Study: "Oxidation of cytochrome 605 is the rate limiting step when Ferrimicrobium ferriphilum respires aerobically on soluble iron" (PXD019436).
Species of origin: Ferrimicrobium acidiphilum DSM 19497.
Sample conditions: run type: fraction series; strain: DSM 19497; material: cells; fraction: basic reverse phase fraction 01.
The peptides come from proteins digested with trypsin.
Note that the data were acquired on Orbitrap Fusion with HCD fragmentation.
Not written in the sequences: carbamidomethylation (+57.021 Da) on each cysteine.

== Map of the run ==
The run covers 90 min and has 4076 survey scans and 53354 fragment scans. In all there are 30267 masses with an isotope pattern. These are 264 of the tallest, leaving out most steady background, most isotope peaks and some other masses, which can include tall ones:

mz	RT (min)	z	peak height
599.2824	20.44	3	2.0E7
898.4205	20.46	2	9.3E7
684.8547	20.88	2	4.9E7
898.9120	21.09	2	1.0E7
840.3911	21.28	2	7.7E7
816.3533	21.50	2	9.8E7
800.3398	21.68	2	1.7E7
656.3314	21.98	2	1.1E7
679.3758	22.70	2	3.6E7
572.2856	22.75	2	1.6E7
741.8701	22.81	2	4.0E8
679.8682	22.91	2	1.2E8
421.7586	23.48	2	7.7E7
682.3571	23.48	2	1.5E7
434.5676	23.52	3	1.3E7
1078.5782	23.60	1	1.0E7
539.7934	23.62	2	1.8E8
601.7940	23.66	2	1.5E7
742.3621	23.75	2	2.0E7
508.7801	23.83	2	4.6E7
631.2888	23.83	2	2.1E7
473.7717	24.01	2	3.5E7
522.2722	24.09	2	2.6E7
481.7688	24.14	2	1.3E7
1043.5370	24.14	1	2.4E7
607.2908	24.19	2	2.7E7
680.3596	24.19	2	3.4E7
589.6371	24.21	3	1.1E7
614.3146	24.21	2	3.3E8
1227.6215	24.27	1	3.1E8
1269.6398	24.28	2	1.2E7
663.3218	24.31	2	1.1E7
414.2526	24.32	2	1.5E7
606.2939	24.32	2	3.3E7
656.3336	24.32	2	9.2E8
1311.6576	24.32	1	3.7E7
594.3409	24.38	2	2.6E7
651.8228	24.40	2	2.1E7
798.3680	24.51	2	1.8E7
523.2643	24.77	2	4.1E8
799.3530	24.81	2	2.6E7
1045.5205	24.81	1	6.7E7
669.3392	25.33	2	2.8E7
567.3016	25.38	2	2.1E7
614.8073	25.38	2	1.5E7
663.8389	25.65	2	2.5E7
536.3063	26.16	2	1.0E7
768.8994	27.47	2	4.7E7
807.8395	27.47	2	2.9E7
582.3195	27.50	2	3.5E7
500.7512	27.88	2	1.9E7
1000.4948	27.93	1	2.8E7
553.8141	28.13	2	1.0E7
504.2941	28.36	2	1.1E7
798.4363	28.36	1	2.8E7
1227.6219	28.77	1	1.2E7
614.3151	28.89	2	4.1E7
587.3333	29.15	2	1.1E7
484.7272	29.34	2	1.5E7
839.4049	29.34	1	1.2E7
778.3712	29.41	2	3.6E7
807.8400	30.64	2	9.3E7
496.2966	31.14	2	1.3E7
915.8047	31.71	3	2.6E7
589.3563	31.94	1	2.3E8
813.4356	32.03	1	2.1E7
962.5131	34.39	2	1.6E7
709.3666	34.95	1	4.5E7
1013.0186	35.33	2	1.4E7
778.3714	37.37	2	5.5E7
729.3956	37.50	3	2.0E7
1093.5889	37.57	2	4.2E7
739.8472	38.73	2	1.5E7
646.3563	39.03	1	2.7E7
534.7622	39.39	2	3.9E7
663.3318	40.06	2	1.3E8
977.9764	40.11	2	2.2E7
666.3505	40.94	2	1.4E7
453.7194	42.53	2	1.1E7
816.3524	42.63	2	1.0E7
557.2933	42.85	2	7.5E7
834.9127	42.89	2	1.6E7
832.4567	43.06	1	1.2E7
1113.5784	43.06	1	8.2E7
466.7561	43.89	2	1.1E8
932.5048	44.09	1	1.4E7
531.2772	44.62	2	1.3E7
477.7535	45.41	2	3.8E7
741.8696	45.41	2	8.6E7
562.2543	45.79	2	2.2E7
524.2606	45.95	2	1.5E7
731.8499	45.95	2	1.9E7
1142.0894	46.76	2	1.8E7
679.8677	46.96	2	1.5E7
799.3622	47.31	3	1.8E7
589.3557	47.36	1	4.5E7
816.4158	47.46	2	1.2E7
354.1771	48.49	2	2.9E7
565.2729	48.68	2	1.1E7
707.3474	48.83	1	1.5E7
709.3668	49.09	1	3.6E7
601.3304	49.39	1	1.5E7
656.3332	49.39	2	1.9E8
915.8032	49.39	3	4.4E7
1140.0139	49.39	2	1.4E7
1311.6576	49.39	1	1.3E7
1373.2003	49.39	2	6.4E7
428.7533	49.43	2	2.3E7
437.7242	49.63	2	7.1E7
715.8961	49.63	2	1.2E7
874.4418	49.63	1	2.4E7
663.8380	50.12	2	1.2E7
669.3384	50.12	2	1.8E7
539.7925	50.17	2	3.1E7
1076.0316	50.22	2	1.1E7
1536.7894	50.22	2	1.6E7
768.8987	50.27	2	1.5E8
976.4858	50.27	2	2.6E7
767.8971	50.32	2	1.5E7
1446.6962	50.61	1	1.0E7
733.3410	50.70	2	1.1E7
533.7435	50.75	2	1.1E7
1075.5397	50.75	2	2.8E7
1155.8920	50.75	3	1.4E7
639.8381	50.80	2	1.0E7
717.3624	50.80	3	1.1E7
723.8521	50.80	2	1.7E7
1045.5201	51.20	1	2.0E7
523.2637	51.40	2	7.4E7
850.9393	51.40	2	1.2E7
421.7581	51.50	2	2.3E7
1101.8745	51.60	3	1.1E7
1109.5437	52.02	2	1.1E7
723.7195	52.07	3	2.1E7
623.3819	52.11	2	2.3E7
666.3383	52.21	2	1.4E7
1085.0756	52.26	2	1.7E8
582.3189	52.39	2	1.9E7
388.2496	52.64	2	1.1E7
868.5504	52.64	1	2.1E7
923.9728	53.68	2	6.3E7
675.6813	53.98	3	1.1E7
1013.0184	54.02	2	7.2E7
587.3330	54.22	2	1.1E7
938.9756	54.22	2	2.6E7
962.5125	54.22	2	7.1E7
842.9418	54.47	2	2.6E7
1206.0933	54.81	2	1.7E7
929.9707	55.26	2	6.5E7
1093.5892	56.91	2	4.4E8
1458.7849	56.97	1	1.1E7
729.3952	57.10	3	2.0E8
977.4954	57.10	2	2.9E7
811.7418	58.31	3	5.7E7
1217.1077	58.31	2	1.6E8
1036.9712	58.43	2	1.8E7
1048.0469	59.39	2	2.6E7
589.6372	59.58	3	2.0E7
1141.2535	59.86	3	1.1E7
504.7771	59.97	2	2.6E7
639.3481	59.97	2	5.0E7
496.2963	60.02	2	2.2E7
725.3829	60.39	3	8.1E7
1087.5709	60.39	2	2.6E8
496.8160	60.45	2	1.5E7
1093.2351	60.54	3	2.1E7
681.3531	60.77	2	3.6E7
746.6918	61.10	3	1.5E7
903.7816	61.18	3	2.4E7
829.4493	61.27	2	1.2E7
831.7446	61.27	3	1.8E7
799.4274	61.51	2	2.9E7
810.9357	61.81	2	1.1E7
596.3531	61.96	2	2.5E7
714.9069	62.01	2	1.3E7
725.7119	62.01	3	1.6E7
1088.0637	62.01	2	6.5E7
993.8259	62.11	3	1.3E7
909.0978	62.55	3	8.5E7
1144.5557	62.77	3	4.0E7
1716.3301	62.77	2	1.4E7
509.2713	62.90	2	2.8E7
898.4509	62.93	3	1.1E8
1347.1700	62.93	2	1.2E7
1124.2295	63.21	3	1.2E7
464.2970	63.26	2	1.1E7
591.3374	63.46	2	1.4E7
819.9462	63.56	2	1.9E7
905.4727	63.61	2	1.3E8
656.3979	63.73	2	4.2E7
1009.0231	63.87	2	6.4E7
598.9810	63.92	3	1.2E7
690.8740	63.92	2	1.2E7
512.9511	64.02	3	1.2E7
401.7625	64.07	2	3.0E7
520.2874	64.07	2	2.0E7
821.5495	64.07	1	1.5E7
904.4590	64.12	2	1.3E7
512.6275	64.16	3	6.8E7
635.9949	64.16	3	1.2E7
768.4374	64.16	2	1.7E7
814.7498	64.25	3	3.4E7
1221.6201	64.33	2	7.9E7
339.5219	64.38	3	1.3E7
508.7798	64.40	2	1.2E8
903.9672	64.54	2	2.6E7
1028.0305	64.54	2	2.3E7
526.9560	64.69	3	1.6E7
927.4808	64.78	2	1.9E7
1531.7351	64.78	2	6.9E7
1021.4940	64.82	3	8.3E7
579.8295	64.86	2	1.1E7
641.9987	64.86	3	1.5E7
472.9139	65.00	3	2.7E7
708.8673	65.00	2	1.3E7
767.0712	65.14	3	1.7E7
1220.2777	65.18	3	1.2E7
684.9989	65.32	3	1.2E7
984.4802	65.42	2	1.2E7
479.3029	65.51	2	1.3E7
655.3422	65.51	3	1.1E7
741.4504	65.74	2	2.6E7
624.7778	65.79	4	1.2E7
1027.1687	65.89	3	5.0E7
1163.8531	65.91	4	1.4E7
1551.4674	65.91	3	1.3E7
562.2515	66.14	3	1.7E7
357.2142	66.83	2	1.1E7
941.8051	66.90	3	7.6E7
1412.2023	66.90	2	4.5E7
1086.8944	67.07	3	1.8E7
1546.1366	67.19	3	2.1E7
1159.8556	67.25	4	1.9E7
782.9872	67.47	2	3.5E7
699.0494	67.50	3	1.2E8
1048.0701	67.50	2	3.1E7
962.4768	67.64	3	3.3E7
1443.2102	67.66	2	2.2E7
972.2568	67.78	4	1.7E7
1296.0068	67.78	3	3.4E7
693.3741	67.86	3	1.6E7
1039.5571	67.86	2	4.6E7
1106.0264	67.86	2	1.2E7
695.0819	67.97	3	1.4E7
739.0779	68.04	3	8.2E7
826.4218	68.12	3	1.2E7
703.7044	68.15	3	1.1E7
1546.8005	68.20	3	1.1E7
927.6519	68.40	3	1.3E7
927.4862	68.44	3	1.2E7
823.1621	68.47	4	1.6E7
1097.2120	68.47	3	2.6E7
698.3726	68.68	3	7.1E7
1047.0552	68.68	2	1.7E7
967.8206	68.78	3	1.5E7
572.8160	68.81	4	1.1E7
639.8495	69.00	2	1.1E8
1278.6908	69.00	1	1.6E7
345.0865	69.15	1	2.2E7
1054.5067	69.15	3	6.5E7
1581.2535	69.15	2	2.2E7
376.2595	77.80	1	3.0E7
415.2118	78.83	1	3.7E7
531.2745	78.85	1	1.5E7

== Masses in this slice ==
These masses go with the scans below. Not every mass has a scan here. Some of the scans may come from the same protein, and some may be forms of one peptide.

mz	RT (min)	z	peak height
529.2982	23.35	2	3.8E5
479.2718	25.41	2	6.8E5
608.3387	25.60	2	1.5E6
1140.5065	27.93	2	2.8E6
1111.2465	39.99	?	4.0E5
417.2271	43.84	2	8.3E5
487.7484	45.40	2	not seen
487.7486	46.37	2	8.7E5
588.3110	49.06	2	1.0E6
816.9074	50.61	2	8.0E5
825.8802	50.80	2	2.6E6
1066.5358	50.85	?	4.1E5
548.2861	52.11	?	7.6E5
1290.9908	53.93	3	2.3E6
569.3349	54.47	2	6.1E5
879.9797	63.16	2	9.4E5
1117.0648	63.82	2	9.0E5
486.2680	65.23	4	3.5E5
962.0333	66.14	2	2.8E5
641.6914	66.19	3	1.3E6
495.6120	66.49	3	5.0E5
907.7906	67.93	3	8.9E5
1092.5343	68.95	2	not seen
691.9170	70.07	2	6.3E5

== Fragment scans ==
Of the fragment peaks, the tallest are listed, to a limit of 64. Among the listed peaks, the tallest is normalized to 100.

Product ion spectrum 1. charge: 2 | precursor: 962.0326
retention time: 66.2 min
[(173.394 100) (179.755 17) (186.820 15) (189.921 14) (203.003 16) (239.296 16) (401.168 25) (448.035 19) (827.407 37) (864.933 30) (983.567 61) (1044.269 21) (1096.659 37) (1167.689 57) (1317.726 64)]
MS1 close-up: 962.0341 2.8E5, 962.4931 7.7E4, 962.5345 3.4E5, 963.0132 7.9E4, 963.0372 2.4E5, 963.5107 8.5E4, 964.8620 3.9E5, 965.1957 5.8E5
Ranked matches:
#1 SPSEIELALGFSHPVIVK (prob. 60%)
From: Large ribosomal subunit protein uL6 (rplF, A0A0D8FYR3), if the peptide is right
Ion assignments:
b4 401.168
b8 827.407
y9 983.567
y10 1096.659
y11 1167.689

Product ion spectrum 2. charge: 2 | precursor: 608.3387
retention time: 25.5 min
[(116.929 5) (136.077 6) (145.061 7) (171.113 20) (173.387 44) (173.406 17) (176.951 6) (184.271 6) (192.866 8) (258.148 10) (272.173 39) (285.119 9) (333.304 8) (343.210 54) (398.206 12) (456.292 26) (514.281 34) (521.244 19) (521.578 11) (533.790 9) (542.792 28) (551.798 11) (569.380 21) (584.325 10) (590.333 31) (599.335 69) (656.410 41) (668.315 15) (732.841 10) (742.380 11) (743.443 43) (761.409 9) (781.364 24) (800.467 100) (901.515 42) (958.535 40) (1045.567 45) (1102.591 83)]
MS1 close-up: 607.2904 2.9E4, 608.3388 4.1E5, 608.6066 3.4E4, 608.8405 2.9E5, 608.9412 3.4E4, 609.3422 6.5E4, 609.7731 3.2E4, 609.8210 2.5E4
Ranked matches:
#1 IGSGTGSSLLAPR (prob. 99%)
From: Uncharacterized protein (FEAC_24340, A0A0D8FRA0)
Ion assignments:
internal GS 145.061
b2 171.113
b3 258.148
y2 272.173
y3 343.210
b5-H2O 398.206
y4 456.292
y11-H2O++ 514.281
y12-H2O++ 542.792
y12++ 551.798
y5 569.380
precursor-H2O++ 599.335
y6 656.410
b9-H2O 742.380
y7 743.443
y8 800.467
y9 901.515
y10 958.535
y11 1045.567
y12 1102.591

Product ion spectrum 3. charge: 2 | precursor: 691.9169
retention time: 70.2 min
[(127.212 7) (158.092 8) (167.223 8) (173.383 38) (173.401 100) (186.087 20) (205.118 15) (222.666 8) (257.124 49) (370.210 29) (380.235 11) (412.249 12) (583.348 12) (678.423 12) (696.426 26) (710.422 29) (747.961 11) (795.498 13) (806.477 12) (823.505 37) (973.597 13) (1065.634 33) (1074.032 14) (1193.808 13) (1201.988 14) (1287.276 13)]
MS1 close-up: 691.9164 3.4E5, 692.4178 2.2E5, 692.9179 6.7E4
Ranked matches:
#1 NAAILGGLLLEIVS (prob. 99%)
From: DoxX (FEAC_11820, A0A0D8FVA8)
Ion assignments:
a2 158.092
b2 186.087
y2 205.118
b3 257.124
b4 370.210
b8 710.422
b9-NH3 806.477
b9 823.505
b11 1065.634

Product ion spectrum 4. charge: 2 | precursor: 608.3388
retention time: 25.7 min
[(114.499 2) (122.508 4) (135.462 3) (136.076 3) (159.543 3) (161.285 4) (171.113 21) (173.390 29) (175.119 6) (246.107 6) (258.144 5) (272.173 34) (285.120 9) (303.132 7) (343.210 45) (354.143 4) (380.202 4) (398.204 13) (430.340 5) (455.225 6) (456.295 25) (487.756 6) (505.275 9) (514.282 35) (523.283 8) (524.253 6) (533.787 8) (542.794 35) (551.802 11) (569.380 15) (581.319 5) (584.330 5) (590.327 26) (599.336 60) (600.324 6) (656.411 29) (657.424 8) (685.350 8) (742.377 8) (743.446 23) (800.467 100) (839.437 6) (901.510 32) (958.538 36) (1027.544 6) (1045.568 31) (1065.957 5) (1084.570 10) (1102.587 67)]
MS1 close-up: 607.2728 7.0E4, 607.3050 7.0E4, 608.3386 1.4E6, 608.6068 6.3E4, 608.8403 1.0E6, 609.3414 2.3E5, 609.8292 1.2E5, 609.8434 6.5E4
Same precursor as scan 2 and at about the same time. Recurring here: scan 2's y6, y7, y8, y9, y10, y11, y12 and y12++.
Ranked matches:
#1 IGSGTGSSLLAPR (prob. 99%)
From: Uncharacterized protein (FEAC_24340, A0A0D8FRA0)
Ion assignments:
b2 171.113
y1 175.119
b3 258.144
y2 272.173
internal GSGT 303.132
y3 343.210
b5-H2O 398.204
b6-H2O 455.225
y4 456.295
y11-H2O++ 514.282
y11++ 523.283
y12-H2O++ 542.794
y12++ 551.802
y5 569.380
precursor-H2O++ 599.336
y6 656.411
b9-H2O 742.377
y7 743.446
y8 800.467
y9 901.510
y10 958.538
y11 1045.568
y12-H2O 1084.570
y12 1102.587

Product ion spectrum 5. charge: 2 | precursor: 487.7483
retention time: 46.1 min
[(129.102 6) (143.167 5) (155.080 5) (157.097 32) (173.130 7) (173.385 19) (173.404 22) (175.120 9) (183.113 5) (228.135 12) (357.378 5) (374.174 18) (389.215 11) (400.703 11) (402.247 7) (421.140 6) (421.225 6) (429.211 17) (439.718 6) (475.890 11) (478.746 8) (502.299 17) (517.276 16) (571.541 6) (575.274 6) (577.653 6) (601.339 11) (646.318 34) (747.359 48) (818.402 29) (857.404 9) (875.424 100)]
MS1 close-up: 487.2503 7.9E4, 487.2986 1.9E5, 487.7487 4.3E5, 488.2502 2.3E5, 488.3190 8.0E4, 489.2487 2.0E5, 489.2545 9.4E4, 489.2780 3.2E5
Ranked matches:
#1 VGATEDNLR (prob. 99%)
From: Rubrerythrin-1 (rbr1, A0A0D8FWX3)
Ion assignments:
a2 129.102
b2 157.097
y1 175.120
b3 228.135
y7-H2O++ 400.703
y3 402.247
y8-H2O++ 429.211
precursor-H2O++ 478.746
y4 517.276
y5 646.318
y6 747.359
y7 818.402
y8 875.424

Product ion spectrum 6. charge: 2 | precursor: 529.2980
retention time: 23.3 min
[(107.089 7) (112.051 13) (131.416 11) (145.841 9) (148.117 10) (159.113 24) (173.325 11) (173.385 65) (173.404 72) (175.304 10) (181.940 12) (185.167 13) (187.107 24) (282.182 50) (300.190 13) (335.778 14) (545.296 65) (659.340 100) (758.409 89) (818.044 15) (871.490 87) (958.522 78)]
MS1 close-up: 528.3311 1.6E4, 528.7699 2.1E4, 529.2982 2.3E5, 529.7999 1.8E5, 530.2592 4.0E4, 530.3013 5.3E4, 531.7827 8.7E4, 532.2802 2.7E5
Ranked matches:
#1 VSLVNPAETK (prob. 99%)
From: Cell division protein FtsX (ftsX, A0A0D8FXU2)
Ion assignments:
a2 159.113
b2 187.107
b3-H2O 282.182
b3 300.190
y5 545.296
y6 659.340
y7 758.409
y8 871.490
y9 958.522

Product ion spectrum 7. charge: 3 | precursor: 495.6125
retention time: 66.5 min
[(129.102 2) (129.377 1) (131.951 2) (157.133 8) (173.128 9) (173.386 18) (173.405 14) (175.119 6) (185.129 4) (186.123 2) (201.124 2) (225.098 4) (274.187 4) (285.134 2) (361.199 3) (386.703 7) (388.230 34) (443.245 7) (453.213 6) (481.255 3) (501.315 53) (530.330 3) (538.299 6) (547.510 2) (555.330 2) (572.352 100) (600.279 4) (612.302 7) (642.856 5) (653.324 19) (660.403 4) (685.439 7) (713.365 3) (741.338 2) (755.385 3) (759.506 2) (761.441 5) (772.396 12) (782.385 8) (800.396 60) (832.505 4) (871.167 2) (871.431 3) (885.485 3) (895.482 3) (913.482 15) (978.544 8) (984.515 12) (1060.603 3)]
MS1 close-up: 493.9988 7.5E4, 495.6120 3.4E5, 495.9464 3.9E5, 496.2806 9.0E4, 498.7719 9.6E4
Ranked matches:
#1 SLSHLDFLAINVR (prob. 99%)
From: 50S ribosomal protein L25 (rplY, A0A0D8FUX0)
Ion assignments:
internal LA-CO 157.133
a2 173.128
y1 175.119
internal LA 185.129
b2 201.124
internal SH 225.098
y2 274.187
y3 388.230
internal SHLD 453.213
y4 501.315
b5 538.299
y5-NH3 555.330
y5 572.352
y11++ 642.856
b6 653.324
y6 685.439
a7 772.396
b7-H2O 782.385
b7 800.396
y7 832.505
a8 885.485
b8 913.482
b9 984.515

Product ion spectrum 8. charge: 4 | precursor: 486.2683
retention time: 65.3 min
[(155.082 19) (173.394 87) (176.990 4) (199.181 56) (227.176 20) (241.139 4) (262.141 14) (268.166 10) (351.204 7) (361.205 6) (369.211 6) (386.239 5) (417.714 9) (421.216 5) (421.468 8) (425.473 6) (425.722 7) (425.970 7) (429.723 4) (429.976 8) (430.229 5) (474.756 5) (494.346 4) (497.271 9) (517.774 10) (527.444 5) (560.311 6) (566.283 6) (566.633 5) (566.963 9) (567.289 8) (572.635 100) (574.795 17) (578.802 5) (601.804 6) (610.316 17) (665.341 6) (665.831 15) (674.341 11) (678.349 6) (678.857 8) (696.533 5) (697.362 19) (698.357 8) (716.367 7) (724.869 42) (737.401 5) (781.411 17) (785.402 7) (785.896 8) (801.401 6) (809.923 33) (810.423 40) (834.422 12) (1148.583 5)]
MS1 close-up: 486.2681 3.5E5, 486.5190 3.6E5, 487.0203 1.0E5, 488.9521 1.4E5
Ranked matches:
#1 LLPGITQANSLHHQAVDK (prob. 99%)
From: Putative glutamine amidotransferasec (FEAC_25160, A0A0D8FS27)
Ion assignments:
internal PG 155.082
a2 199.181
b2 227.176
y2 262.141
internal LPG 268.166
y3 361.205
internal PGIT 369.211
y7++ 417.714
internal PGITQ 497.271
y9++ 517.774
y5 560.311
y10-NH3++ 566.283
y16+++ 572.635
y10++ 574.795
y11-NH3++ 601.804
y11++ 610.316
y12-H2O++ 665.341
y12-NH3++ 665.831
y12++ 674.341
y6 697.362
y13++ 724.869
y14++ 781.411
y15-NH3++ 801.401
y15++ 809.923
y15++ isotope 810.423
y7 834.422
y10 1148.583

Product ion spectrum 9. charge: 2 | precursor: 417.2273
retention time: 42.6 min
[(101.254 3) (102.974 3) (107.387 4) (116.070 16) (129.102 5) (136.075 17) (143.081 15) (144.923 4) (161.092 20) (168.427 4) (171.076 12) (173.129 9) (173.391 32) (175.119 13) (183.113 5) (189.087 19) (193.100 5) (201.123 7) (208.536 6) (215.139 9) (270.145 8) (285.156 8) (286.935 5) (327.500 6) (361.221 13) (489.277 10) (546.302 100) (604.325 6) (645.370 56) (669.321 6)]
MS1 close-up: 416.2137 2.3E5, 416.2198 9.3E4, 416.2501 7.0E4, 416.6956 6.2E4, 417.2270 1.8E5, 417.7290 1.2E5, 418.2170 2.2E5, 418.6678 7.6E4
Ranked matches: no reliable match

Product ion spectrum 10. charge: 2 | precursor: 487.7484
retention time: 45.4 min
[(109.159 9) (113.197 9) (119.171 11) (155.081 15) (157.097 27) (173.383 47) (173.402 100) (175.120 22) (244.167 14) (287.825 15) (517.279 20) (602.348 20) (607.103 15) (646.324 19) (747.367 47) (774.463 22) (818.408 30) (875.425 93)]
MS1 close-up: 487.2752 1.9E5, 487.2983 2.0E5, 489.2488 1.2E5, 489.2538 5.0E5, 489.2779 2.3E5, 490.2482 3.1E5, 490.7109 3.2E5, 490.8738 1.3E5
The same precursor as scan 5. The peaks in common include scan 5's b2, y1, y4, y5, y6, y7 and y8.
Ranked matches:
#1 VGATEDNLR (prob. 99%)
From: Rubrerythrin-1 (rbr1, A0A0D8FWX3)
Ion assignments:
b2 157.097
y1 175.120
y4 517.279
y5 646.324
y6 747.367
y7 818.408
y8 875.425

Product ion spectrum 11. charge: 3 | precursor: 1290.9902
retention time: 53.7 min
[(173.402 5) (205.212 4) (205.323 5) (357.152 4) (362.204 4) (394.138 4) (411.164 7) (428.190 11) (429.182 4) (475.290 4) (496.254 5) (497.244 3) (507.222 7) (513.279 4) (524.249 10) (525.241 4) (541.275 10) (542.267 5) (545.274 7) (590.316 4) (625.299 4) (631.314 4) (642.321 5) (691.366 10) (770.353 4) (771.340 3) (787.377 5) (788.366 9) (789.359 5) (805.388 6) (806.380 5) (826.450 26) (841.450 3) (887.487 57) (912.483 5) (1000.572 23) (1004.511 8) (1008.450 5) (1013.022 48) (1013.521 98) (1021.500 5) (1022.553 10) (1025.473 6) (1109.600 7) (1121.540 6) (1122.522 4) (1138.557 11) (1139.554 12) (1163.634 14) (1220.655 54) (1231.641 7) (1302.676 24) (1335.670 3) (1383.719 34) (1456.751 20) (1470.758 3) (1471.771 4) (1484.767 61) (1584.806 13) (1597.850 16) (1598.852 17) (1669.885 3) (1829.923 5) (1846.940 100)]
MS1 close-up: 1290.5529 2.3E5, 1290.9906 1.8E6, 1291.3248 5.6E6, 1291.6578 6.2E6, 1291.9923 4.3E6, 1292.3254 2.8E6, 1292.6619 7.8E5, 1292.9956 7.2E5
Ranked matches: unidentified

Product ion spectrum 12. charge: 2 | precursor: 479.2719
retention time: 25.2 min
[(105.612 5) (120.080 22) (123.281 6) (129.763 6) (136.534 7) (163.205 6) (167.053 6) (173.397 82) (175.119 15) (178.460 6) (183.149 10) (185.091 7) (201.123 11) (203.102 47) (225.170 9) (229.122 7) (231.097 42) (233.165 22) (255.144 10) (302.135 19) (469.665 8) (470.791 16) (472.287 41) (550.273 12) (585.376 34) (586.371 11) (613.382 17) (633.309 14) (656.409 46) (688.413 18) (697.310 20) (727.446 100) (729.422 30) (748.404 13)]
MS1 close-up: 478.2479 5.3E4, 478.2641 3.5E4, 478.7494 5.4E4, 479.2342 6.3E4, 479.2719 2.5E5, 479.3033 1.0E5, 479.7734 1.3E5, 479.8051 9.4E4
Ranked matches:
#1 TEAALSIPR (prob. 99%)
From: 2,3-dehydroadipyl-CoA hydratase (paaF1, A0A0D8FZ04)
Ion assignments:
y1 175.119
internal LS 201.123
a2 203.102
b2 231.097
y2-NH3 255.144
b3 302.135
y4 472.287
y5 585.376
y6 656.409
y7 727.446

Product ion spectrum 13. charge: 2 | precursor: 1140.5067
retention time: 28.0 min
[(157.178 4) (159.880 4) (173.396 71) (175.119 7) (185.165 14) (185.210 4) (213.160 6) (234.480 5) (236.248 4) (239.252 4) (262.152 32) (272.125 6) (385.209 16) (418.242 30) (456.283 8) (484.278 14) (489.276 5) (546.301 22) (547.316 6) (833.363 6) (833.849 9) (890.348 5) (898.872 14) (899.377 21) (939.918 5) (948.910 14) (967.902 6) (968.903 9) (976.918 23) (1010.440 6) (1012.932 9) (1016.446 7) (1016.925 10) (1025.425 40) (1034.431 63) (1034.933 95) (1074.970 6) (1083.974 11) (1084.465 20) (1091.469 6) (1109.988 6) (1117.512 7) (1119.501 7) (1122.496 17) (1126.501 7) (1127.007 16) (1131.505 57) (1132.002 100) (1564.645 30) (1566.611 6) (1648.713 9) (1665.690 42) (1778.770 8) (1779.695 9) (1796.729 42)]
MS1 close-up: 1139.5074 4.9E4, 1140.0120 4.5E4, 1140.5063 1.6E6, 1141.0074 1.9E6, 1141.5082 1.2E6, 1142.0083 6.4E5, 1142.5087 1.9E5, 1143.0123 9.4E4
Ranked matches: unidentified

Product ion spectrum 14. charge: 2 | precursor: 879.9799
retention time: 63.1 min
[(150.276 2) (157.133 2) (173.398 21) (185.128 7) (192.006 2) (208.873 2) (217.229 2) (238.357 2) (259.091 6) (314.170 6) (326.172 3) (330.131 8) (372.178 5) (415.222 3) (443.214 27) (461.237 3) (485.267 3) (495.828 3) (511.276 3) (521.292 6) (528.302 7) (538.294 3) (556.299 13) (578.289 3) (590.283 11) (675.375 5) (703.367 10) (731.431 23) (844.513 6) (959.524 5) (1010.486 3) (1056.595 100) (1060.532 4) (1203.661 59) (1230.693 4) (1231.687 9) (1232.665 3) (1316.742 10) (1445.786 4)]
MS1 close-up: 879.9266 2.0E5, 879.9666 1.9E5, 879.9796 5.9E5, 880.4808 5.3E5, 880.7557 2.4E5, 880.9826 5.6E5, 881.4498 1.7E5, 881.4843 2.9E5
Ranked matches:
#1 LAEEIFPDIPISLSSK (prob. 99%)
From: Acetophenone carboxylase gamma subunit (apc3, A0A0D8FV97)
Ion assignments:
a2 157.133
b2 185.128
internal EE 259.091
b3 314.170
internal PDI 326.172
internal AEE 330.131
internal EEI 372.178
b4 443.214
y5 521.292
a5 528.302
b5-H2O 538.294
b5 556.299
a6 675.375
b6 703.367
y7 731.431
y8 844.513
y10 1056.595
y11 1203.661
y12 1316.742
y13 1445.786

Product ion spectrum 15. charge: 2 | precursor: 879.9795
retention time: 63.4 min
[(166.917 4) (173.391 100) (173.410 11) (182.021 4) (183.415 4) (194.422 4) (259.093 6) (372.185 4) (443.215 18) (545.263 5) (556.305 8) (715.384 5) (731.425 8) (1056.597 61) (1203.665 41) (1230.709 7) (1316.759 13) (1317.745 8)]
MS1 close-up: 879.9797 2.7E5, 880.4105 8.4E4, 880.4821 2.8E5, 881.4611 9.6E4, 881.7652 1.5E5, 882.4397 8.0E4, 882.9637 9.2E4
The same precursor as scan 14 and at about the same time. Recurring here: scan 14's b4, b5, y7, y10, y11 and y12.
Ranked matches:
#1 LAEEIFPDIPISLSSK (prob. 90%)
From: Acetophenone carboxylase gamma subunit (apc3, A0A0D8FV97)
Ion assignments:
internal EE 259.093
b4 443.215
b5 556.305
y7 731.425
y10 1056.597
y11 1203.665
y12 1316.759

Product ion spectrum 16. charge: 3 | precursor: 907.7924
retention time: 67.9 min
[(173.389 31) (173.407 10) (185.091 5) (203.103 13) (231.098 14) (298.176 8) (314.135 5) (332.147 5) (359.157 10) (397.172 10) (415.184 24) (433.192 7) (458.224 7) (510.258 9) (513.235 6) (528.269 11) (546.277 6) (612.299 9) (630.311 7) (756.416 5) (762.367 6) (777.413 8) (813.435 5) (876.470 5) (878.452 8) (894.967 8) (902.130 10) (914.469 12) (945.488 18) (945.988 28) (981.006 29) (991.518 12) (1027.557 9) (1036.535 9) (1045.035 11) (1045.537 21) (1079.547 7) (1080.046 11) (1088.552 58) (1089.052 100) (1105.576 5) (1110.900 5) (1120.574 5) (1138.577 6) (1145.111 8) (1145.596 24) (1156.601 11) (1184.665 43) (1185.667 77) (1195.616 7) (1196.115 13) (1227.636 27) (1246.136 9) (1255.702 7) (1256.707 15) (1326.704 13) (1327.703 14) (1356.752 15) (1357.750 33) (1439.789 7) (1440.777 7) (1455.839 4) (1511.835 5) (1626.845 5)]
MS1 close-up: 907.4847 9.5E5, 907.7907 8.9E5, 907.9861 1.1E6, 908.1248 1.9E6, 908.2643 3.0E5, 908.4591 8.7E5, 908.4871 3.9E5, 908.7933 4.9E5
Ranked matches:
#1 TETTISQATYDALVAELHELTTTGR (prob. 99%)
From: Transcription elongation factor GreA (greA, A0A0D8FW35)
Ion assignments:
a2 203.103
b2 231.098
b3-H2O 314.135
b3 332.147
b4-H2O 415.184
b4 433.192
b5-H2O 528.269
b5 546.277
y7 777.413
y15++ 813.435
y16++ 894.967
y8 914.469
y17++ 945.488
y17++ isotope 945.988
y18++ 981.006
y9 1027.557
y19++ 1045.035
y19++ isotope 1045.537
y20-H2O++ 1079.547
y20-NH3++ 1080.046
y20++ 1088.552
y20++ isotope 1089.052
y10-H2O 1138.577
y10 1156.601
y22++ 1195.616
y22++ isotope 1196.115
y11 1227.636
y23++ 1246.136
y12 1326.704
y12 isotope 1327.703
y13 1439.789

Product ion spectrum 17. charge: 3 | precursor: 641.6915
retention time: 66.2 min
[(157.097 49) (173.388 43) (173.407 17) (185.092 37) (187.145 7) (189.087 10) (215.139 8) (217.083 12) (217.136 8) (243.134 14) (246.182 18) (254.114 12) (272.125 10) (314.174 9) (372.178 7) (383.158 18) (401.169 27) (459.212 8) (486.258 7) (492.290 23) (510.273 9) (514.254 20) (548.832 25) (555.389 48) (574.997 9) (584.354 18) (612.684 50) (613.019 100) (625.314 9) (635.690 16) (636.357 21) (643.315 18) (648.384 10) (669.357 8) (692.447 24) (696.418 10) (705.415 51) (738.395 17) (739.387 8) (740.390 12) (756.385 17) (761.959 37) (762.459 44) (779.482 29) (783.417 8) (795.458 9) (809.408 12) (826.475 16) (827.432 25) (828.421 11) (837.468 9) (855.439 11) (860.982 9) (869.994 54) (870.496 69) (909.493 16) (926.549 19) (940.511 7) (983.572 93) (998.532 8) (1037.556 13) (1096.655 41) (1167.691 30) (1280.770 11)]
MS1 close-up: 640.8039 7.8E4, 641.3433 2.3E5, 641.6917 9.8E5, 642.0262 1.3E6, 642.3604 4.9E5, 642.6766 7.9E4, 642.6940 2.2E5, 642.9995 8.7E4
Ranked matches:
#1 SPSEIELALGFSHPVIVK (prob. 99%)
From: Large ribosomal subunit protein uL6 (rplF, A0A0D8FYR3)
Ion assignments:
a2 157.097
b2 185.092
internal SE-CO 189.087
internal EI-CO 215.139
internal SE 217.083
internal EI 243.134
y2 246.182
b3-H2O 254.114
b3 272.125
internal ELA 314.174
internal EIE 372.178
b4-H2O 383.158
b4 401.169
internal SEIE 459.212
a5 486.258
y9++ 492.290
b5 514.254
y10++ 548.832
y5 555.389
y11++ 584.354
y17+++ 612.684
y17+++ isotope 613.019
precursor-H2O+++ 635.690
y6 692.447
y13++ 705.415
b7 756.385
y14++ 761.959
y7-NH3 762.459
y7 779.482
b8-H2O 809.408
y15++ 826.475
y16-H2O++ 860.982
y16++ 869.994
y16++ isotope 870.496
y8 926.549
b9 940.511
y9 983.572
y10 1096.655
y11 1167.691
y12 1280.770

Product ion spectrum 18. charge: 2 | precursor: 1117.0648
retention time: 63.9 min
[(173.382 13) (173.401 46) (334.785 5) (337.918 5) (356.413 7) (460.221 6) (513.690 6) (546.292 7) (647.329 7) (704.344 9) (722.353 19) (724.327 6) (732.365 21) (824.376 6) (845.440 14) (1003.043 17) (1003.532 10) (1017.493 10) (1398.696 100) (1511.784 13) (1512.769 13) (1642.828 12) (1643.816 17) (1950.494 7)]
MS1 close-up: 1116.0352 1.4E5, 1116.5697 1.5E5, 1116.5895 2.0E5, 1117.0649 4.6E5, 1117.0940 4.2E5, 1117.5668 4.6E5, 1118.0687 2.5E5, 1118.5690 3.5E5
Ranked matches:
#1 LGSYGIMLPGQVGDLPDLEMK (prob. 90%)
From: Putative glutamine amidotransferasec (FEAC_25160, A0A0D8FS27)
Ion assignments:
b5-H2O 460.221
b7-H2O 704.344
b7 722.353
y6 732.365
y7 845.440
y9 1017.493
y13 1398.696
y14 1511.784
y15 1642.828

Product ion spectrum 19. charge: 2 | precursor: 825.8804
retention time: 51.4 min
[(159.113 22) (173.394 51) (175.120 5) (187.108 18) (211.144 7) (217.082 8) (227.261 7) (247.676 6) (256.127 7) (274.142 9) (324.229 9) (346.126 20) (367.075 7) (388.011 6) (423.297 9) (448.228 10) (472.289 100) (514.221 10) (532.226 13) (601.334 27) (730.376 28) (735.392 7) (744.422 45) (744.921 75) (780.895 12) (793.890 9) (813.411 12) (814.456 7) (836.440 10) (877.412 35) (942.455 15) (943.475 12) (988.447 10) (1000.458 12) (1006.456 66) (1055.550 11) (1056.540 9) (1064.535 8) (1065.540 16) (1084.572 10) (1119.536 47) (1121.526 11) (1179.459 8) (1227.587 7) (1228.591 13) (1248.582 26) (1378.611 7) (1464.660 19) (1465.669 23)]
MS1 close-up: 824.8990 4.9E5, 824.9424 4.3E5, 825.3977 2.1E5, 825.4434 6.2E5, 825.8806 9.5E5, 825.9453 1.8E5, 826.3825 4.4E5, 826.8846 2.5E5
Ranked matches:
#1 SVSEELEM(+15.99)EEPSLR (prob. 99%)
From: 50S ribosomal protein L25 (rplY, A0A0D8FUX0)
Ion assignments:
a2 159.113
y1 175.120
b2 187.108
internal SE 217.082
b3-H2O 256.127
b3 274.142
internal SEE 346.126
y4 472.289
b5-H2O 514.221
b5 532.226
y5 601.334
y6 730.376
y7-CH4SO 813.411
y7 877.412
y8-CH4SO 942.455
y8-H2O 988.447
y8 1006.456
y9 1119.536
y10 1248.582
y12 1464.660
y12 isotope 1465.669

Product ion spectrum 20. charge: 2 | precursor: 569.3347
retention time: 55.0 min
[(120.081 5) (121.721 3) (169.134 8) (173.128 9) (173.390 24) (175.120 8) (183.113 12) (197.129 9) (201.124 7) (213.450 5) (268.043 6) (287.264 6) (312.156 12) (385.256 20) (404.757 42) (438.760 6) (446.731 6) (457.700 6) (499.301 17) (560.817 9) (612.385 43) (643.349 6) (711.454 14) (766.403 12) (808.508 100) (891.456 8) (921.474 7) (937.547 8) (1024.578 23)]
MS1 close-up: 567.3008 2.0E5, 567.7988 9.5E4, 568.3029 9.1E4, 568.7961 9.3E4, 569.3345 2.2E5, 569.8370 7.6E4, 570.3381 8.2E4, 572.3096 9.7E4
Ranked matches:
#1 LSEPVLNPIR (prob. 99%)
From: YGGT family protein (FEAC_15650, A0A0D8FU24)
Ion assignments:
internal PV-CO 169.134
a2 173.128
y1 175.120
b2-H2O 183.113
internal PV 197.129
b2 201.124
b3-H2O 312.156
y3 385.256
y7++ 404.757
y4 499.301
y5 612.385
y6 711.454
y7 808.508
y8 937.547
y9 1024.578

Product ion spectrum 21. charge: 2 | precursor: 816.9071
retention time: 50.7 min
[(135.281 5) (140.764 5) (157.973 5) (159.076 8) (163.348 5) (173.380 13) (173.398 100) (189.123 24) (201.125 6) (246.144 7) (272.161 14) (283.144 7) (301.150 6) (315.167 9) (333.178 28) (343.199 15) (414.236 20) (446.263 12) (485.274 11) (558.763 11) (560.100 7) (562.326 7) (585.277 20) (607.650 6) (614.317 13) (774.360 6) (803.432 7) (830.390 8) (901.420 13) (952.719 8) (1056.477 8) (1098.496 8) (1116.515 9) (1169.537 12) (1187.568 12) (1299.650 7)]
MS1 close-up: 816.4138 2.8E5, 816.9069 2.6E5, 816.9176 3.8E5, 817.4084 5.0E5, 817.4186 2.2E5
Ranked matches: no reliable match

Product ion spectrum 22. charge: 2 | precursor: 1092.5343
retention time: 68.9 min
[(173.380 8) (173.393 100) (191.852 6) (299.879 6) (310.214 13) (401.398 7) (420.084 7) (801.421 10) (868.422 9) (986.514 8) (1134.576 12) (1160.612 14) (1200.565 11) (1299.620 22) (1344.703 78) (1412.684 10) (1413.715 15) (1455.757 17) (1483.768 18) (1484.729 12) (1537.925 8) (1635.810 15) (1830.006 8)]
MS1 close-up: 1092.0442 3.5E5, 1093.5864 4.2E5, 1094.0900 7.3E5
Ranked matches:
#1 EGNWTLAIVSDFVDVEAYR (prob. 60%)
From: Stress responsive A/B barrel domain protein (FEAC_00240, A0A0D8FXT5), if the peptide is right
Ion assignments:
b8-NH3 868.422
y10 1200.565
y11 1299.620
y12 1412.684
y13 1483.768

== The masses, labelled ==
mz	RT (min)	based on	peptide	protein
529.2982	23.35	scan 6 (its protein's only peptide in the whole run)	VSLVNPAETK	ftsX (rests on one peptide)
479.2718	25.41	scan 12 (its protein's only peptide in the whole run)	TEAALSIPR	paaF1 (rests on one peptide)
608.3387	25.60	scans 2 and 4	IGSGTGSSLLAPR	Uncharacterized protein (A0A0D8FRA0)
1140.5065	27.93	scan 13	unassigned	-
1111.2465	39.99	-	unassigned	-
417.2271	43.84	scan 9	unassigned	-
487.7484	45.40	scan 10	VGATEDNLR	rbr1
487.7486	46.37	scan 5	VGATEDNLR	rbr1
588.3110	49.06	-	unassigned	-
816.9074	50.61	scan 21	unassigned	-
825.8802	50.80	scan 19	SVSEELEM(+15.99)EEPSLR	rplY
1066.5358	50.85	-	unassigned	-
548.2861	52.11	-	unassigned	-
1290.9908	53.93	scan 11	unassigned	-
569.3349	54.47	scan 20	LSEPVLNPIR	YGGT family protein (A0A0D8FU24)
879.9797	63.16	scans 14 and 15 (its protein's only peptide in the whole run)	LAEEIFPDIPISLSSK	apc3 (rests on one peptide)
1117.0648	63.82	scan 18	LGSYGIMLPGQVGDLPDLEMK	Putative glutamine amidotransferasec (A0A0D8FS27)
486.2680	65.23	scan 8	LLPGITQANSLHHQAVDK	Putative glutamine amidotransferasec (A0A0D8FS27)
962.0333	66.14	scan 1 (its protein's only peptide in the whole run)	SPSEIELALGFSHPVIVK (uncertain)	rplF, if the peptide is right (rests on one peptide)
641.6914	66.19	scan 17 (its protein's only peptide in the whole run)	SPSEIELALGFSHPVIVK	rplF (rests on one peptide)
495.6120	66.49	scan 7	SLSHLDFLAINVR	rplY
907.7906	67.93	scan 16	TETTISQATYDALVAELHELTTTGR	greA
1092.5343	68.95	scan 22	EGNWTLAIVSDFVDVEAYR (uncertain)	Stress responsive A/B barrel domain protein (A0A0D8FXT5), if the peptide is right
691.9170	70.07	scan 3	NAAILGGLLLEIVS	DoxX (A0A0D8FVA8)

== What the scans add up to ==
- Scans 7 and 19: 2 peptides of 50S ribosomal protein L25 (rplY, A0A0D8FUX0). These scans cover residues 85-97 and 108-121 of its 174 residues.
- Scans 8 and 18: 2 peptides of Putative glutamine amidotransferasec (FEAC_25160, A0A0D8FS27). These scans cover residues 29-49 and 163-180 of its 230 residues.